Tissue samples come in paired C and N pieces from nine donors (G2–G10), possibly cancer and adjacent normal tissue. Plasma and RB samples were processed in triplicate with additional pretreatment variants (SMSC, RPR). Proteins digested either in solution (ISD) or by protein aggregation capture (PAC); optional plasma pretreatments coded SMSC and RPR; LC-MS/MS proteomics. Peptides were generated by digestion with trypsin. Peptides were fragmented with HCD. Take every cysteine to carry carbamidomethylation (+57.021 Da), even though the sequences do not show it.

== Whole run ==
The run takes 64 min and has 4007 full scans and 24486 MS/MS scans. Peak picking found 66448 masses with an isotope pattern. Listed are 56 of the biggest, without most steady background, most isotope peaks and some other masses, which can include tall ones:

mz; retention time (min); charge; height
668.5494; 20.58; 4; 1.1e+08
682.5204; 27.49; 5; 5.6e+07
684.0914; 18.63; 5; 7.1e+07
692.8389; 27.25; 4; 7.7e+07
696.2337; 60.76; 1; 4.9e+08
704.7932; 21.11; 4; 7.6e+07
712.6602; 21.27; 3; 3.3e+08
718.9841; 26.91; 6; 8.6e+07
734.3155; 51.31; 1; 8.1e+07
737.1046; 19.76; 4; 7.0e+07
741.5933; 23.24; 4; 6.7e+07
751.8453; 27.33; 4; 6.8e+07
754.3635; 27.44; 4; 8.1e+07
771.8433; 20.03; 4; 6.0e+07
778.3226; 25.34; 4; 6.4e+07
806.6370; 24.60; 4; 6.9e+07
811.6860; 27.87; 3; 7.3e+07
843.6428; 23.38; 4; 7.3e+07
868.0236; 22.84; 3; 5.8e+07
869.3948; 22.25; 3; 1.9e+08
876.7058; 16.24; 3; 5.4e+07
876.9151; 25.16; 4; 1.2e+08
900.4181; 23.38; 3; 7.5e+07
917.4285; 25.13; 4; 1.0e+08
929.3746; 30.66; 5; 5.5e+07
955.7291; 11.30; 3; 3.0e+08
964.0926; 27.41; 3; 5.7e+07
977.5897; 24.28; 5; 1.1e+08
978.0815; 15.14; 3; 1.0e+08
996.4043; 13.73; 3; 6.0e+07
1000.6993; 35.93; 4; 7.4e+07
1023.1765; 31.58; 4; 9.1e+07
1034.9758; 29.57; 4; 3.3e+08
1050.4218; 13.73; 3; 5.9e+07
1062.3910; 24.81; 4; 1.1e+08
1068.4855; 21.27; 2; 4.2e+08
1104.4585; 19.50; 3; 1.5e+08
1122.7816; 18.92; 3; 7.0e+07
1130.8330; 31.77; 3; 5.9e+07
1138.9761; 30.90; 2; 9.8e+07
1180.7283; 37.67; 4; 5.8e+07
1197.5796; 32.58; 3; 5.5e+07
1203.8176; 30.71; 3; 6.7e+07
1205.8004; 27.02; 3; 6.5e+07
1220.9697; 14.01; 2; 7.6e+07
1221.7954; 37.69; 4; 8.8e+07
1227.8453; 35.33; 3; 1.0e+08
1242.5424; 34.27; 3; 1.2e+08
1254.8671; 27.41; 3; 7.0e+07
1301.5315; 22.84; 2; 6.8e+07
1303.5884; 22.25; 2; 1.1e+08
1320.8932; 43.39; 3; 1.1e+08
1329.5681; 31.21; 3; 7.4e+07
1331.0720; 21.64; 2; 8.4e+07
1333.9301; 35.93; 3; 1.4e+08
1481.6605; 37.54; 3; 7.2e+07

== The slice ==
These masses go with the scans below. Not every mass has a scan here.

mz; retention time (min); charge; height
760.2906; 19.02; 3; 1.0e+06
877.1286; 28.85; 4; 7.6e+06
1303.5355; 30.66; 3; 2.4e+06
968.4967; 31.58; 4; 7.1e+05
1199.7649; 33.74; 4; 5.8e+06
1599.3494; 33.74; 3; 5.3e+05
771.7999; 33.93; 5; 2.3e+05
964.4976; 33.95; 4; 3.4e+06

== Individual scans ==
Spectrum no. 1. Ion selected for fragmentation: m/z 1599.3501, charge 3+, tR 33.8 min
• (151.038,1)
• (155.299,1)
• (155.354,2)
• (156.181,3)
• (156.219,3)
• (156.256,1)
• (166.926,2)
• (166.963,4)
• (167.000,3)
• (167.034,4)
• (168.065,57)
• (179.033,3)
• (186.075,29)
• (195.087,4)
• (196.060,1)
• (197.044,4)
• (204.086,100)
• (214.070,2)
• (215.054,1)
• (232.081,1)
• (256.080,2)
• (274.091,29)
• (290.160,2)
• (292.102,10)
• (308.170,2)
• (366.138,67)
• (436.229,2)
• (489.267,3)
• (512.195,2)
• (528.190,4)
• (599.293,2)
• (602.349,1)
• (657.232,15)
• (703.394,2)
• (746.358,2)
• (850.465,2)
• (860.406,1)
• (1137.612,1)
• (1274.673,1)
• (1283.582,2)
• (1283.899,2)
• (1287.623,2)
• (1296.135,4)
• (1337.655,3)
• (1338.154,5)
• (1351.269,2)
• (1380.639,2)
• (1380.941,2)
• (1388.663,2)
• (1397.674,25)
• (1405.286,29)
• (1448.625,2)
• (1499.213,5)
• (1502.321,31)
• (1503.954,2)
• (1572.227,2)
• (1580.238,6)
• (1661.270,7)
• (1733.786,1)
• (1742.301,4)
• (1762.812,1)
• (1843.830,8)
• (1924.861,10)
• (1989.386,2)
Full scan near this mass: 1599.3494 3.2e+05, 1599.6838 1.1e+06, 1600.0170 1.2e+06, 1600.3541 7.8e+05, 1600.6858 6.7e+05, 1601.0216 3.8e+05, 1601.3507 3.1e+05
Likeliest peptide: unassigned

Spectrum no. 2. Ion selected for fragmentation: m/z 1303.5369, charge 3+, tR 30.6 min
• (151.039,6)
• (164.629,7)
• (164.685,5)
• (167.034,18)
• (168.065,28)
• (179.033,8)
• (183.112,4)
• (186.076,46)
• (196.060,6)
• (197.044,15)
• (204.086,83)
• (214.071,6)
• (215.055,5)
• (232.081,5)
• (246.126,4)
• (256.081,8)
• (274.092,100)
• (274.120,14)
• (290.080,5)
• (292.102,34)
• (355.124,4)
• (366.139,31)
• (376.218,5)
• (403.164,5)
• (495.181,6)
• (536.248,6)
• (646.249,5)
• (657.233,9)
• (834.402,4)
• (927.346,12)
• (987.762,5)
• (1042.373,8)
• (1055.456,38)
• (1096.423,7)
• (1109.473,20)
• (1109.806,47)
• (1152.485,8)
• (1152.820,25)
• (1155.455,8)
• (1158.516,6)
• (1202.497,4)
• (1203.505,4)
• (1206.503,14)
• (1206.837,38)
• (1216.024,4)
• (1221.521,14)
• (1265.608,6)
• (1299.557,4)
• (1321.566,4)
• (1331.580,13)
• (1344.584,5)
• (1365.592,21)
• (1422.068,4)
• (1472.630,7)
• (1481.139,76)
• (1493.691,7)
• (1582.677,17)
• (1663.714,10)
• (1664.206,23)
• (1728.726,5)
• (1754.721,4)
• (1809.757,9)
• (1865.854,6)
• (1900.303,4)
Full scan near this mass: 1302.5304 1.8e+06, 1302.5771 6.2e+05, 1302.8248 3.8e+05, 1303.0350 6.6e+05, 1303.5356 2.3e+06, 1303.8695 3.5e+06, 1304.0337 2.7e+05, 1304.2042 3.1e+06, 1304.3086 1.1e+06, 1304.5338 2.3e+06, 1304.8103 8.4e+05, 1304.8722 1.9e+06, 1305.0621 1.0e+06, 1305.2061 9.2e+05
Likeliest peptide: LCEQDSTFDGVTDKPILDCCACGTAK, carrying O-linked sugar of composition HexNAc1Hex1NeuAc2 (+947.323 Da) at an undetermined site
Reliability: good
Assigned peaks: 168.065 -> HexNAc-2H2O oxonium | 186.076 -> HexNAc-H2O oxonium | 204.086 -> HexNAc oxonium | 246.126 -> a(2) | 274.092 -> NeuAc-H2O oxonium | 274.120 -> b(2) | 290.080 -> CE internal | 292.102 -> NeuAc oxonium | 366.139 -> HexHexNAc oxonium | 376.218 -> y(4) | 403.164 -> b(3) | 536.248 -> y(5) | 646.249 -> b(5) | 657.233 -> HexHexNAcNeuAc oxonium | 927.346 -> y(8) | 987.762 -> Y0^3+ | 1042.373 -> y(9) | 1096.423 -> b(9) | 1155.455 -> y(10) | 1158.516 -> y(21)^2+ | 1216.024 -> y(22)^2+ | 1344.584 -> y(24)^2+ | 1365.592 -> y(12) | 1481.139 -> Y0^2+ | 1493.691 -> y(13) | 1582.677 -> Y1^2+ | 1865.854 -> y(17)

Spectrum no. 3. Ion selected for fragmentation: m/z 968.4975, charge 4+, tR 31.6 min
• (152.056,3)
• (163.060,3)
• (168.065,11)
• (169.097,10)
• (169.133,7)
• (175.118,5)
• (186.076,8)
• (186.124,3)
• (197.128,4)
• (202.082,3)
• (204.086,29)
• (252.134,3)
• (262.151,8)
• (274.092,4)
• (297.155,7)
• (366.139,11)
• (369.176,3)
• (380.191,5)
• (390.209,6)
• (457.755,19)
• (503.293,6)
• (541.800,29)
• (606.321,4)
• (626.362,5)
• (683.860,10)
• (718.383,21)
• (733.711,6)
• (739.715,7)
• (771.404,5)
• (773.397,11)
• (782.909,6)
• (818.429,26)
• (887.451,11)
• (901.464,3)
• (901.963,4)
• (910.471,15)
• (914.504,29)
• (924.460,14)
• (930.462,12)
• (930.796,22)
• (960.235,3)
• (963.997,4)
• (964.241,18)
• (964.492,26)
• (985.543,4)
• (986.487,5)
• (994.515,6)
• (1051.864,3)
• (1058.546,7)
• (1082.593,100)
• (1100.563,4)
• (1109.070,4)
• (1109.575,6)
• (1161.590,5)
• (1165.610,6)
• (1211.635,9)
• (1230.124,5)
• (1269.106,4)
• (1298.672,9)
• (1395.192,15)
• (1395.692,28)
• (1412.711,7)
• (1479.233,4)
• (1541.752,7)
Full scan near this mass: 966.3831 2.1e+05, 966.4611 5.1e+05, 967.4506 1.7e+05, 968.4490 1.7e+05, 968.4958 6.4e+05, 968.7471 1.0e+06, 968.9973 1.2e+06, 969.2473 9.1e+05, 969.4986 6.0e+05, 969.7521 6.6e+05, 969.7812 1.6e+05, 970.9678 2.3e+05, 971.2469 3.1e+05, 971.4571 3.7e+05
Likeliest peptide: RVEIQM[+15.9949]PKPAEAPTAPSPAQTLENSEPAPVSQLQSR
Reliability: firm
Assigned peaks: 169.097 -> PA internal | 169.133 -> PV-CO internal | 175.118 -> y(1) | 197.128 -> PV internal | 202.082 -> NS internal | 262.151 -> y(2) | 297.155 -> PAQ internal | 369.176 -> PAEA internal | 390.209 -> y(3) | 457.755 -> y(8)^2+ | 503.293 -> y(4) | 541.800 -> y(10)^2+ | 606.321 -> y(11)^2+ | 626.362 -> b(5) | 683.860 -> b(12)^2+ | 718.383 -> y(6) | 739.715 -> b(21)^3+ | 773.397 -> b(6) | 782.909 -> b(14)^2+ | 818.429 -> b(15)^2+ | 887.451 -> b(25)^3+ | 901.464 -> b(17)-H2O^2+ | 901.963 -> b(17)-NH3^2+ | 910.471 -> b(17)^2+ | 914.504 -> y(8) | 930.462 -> b(26)^3+ | 930.796 -> b(26)^3+ 13C | 963.997 -> precursor-H2O^4+ | 964.241 -> precursor-NH3^4+ | 964.492 -> precursor-NH3^4+ 13C | 985.543 -> y(9) | 986.487 -> b(28)^3+ | 994.515 -> b(19)^2+ | 1051.864 -> b(30)^3+ | 1058.546 -> b(20)^2+ | 1082.593 -> y(10) | 1100.563 -> b(21)-NH3^2+ | 1109.070 -> b(21)^2+ | 1109.575 -> b(21)^2+ 13C | 1165.610 -> b(22)^2+ | 1211.635 -> y(11) | 1230.124 -> b(23)^2+ | 1298.672 -> y(12) | 1395.192 -> b(26)^2+ | 1395.692 -> y(13)-NH3 | 1412.711 -> y(13) | 1479.233 -> b(28)^2+ | 1541.752 -> y(14)

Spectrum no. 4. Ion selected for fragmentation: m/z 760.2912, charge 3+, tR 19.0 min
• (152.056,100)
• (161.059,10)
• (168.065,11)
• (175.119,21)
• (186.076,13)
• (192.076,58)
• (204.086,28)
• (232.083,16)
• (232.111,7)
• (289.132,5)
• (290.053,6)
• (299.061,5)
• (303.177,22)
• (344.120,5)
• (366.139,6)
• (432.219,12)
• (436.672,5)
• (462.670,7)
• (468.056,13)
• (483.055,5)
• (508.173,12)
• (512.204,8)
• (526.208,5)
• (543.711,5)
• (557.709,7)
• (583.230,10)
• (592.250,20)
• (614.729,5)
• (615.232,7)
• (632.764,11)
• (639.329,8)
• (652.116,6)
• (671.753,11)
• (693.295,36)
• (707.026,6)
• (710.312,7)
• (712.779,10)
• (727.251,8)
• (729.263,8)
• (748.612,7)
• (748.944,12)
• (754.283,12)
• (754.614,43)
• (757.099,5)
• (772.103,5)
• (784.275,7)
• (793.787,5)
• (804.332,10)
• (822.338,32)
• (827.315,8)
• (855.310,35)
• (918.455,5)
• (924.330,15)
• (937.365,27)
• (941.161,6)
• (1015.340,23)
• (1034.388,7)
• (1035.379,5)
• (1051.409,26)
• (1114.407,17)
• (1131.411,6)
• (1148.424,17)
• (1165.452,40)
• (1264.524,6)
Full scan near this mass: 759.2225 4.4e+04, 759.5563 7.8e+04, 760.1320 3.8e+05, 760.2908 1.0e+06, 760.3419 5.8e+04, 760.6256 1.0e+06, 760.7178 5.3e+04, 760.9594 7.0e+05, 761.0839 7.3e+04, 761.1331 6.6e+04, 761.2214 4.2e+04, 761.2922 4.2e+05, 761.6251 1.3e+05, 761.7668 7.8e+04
Likeliest peptide: KCCYDGACVNNDETCEQR
Reliability: firm
Assigned peaks: 175.119 -> y(1) | 289.132 -> b(2) | 303.177 -> y(2) | 344.120 -> NND internal | 432.219 -> y(3) | 508.173 -> b(8)^2+ | 526.208 -> y(8)^2+ | 557.709 -> b(9)^2+ | 583.230 -> y(9)^2+ | 592.250 -> y(4) | 614.729 -> b(10)^2+ | 632.764 -> y(10)^2+ | 671.753 -> b(11)^2+ | 693.295 -> y(5) | 712.779 -> y(11)^2+ | 727.251 -> b(5) | 729.263 -> b(12)^2+ | 754.283 -> precursor-H2O^3+ | 754.614 -> precursor-NH3^3+ | 784.275 -> b(6) | 793.787 -> b(13)^2+ | 804.332 -> y(6)-H2O | 822.338 -> y(6) | 827.315 -> a(7) | 855.310 -> b(7) | 924.330 -> b(15)^2+ | 937.365 -> y(7) | 1015.340 -> b(8) | 1034.388 -> y(8)-NH3 | 1051.409 -> y(8) | 1114.407 -> b(9) | 1148.424 -> y(9)-NH3 | 1165.452 -> y(9) | 1264.524 -> y(10)

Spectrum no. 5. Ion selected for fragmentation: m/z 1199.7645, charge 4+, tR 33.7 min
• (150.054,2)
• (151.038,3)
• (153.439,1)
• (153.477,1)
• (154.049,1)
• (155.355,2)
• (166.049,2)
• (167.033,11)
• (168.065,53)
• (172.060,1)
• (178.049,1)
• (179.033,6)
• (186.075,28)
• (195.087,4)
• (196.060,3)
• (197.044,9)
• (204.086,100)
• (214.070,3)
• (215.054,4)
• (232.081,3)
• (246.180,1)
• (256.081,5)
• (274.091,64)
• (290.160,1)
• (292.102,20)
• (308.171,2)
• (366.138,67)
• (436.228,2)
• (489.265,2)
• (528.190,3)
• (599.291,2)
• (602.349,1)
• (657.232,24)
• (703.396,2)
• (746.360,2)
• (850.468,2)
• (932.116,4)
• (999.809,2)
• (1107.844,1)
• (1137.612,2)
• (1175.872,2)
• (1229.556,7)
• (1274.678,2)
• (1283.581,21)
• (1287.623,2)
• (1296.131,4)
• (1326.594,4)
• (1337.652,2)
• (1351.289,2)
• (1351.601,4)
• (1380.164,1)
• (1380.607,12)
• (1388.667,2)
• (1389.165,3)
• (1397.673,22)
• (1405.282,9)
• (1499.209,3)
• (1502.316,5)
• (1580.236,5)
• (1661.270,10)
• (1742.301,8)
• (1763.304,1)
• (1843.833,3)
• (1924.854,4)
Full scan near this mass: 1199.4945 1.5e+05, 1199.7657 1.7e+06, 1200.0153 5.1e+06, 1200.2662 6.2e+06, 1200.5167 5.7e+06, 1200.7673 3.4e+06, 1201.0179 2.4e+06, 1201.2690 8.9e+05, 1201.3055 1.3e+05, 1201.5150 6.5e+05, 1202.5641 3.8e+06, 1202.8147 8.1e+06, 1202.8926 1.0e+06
Likeliest peptide: unidentified

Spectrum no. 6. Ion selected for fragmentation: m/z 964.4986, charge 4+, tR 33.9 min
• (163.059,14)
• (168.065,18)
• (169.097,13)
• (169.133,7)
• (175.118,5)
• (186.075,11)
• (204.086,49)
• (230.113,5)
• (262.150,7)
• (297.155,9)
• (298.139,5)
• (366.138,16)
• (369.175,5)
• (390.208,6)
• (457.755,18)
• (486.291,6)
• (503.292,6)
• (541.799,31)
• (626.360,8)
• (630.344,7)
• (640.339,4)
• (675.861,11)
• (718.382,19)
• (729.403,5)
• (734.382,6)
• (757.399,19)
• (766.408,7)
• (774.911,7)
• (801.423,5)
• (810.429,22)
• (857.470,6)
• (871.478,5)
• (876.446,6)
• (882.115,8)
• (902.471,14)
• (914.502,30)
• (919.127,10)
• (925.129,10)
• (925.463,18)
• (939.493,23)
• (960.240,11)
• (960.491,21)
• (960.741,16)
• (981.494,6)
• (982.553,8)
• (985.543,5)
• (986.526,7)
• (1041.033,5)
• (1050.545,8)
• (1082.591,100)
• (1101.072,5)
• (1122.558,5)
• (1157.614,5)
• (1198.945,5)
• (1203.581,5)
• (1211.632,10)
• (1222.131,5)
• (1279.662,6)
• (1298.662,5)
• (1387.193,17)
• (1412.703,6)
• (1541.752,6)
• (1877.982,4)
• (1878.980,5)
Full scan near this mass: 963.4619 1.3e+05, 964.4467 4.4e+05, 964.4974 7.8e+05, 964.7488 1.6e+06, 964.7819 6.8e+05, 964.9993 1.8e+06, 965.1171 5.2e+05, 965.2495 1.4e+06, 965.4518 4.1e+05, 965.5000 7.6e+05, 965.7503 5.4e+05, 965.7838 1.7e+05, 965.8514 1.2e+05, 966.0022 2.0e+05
Relative to scan 3, this peptide measures about 16.00 Da lighter. Shared peaks include scan 3's y(8)^2+, y(9), y(10), y(10)^2+, y(11), y(12), y(13) and y(14). Shifted by that mass, divided by the ion's charge: scan 3's b(6) to 757.399, b(12)^2+ to 675.861, b(14)^2+ to 774.911, b(15)^2+ to 810.429, b(17)^2+ to 902.471.
Likeliest peptide: RVEIQMPKPAEAPTAPSPAQTLENSEPAPVSQLQSR
Reliability: firm
Assigned peaks: 169.097 -> PA internal | 175.118 -> y(1) | 230.113 -> QT internal | 262.150 -> y(2) | 297.155 -> PAQ internal | 298.139 -> PAE internal | 369.175 -> PAEA internal | 390.208 -> y(3) | 457.755 -> y(8)^2+ | 503.292 -> y(4) | 541.799 -> y(10)^2+ | 626.360 -> b(5) | 640.339 -> b(11)^2+ | 675.861 -> b(12)^2+ | 718.382 -> y(6) | 729.403 -> a(6) | 734.382 -> b(21)^3+ | 757.399 -> b(6) | 774.911 -> b(14)^2+ | 801.423 -> b(15)-H2O^2+ | 810.429 -> b(15)^2+ | 882.115 -> b(25)^3+ | 902.471 -> b(17)^2+ | 914.502 -> y(8) | 925.129 -> b(26)^3+ | 925.463 -> b(26)^3+ 13C | 960.240 -> precursor-NH3^4+ | 960.491 -> precursor-NH3^4+ 13C | 960.741 -> precursor-NH3^4+ 13C2 | 982.553 -> b(8) | 985.543 -> y(9) | 1050.545 -> b(20)^2+ | 1082.591 -> y(10) | 1101.072 -> b(21)^2+ | 1157.614 -> b(22)^2+ | 1211.632 -> y(11) | 1222.131 -> b(23)^2+ | 1298.662 -> y(12) | 1387.193 -> b(26)^2+ | 1412.703 -> y(13) | 1541.752 -> y(14)

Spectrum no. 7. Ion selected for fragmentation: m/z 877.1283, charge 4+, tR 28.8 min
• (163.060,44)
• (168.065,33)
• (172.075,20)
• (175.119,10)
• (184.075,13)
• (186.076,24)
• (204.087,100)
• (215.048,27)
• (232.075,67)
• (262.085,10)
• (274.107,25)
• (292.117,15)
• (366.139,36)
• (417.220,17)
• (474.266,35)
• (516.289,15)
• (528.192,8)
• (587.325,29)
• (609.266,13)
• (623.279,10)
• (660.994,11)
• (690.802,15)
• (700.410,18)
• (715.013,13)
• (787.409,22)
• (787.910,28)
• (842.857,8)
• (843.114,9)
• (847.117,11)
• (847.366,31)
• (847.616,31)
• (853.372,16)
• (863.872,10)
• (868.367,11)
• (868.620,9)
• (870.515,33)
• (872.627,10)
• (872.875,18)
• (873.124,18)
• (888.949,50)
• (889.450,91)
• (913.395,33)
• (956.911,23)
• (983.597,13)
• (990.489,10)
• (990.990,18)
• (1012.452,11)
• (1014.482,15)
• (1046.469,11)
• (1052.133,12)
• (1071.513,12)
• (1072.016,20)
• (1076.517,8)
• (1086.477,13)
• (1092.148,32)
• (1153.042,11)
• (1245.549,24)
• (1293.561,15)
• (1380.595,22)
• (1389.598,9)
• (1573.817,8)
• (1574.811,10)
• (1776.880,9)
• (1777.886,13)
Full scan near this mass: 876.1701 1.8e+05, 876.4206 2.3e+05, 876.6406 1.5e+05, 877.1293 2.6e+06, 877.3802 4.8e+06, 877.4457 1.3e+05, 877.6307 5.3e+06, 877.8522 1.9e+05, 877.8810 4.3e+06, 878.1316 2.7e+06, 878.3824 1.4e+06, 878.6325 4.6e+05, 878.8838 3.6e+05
Likeliest peptide: NM[+15.9949]SNQLGLLAVNQR plus an N-glycan near 1931 Da; its composition is open, taking the precursor as the M+1 isotope peak
Reliability: good
Assigned peaks: 168.065 -> HexNAc-2H2O oxonium | 175.119 -> y(1) | 186.076 -> HexNAc-H2O oxonium | 204.087 -> HexNAc oxonium | 262.085 -> b(2) | 366.139 -> HexHexNAc oxonium | 417.220 -> y(3) | 516.289 -> y(4) | 528.192 -> Hex2HexNAc oxonium | 587.325 -> y(5) | 700.410 -> y(6) | 787.409 -> Y0^2+ | 787.910 -> Y0^2+ 13C | 870.515 -> y(8) | 888.949 -> Y1^2+ | 889.450 -> Y1^2+ 13C | 983.597 -> y(9) | 990.489 -> Y2^2+ | 990.990 -> Y2^2+ 13C | 1071.513 -> Y3^2+ | 1072.016 -> Y3^2+ 13C | 1573.817 -> Y0 | 1574.811 -> Y0 13C | 1776.880 -> Y1 | 1777.886 -> Y1 13C

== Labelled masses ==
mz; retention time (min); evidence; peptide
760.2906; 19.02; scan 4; KCCYDGACVNNDETCEQR
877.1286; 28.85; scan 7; NM[+15.9949]SNQLGLLAVNQR carrying about 1931 Da of N-glycan of unsettled composition, taking the precursor as the M+1 isotope peak
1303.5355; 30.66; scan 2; LCEQDSTFDGVTDKPILDCCACGTAK with O-linked sugar of composition HexNAc1Hex1NeuAc2 (+947.323 Da) (unlocalised)
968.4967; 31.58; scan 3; RVEIQM[+15.9949]PKPAEAPTAPSPAQTLENSEPAPVSQLQSR
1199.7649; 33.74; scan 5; not assigned
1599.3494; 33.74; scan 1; not assigned
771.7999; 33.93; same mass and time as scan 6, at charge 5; RVEIQMPKPAEAPTAPSPAQTLENSEPAPVSQLQSR
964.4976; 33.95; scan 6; RVEIQMPKPAEAPTAPSPAQTLENSEPAPVSQLQSR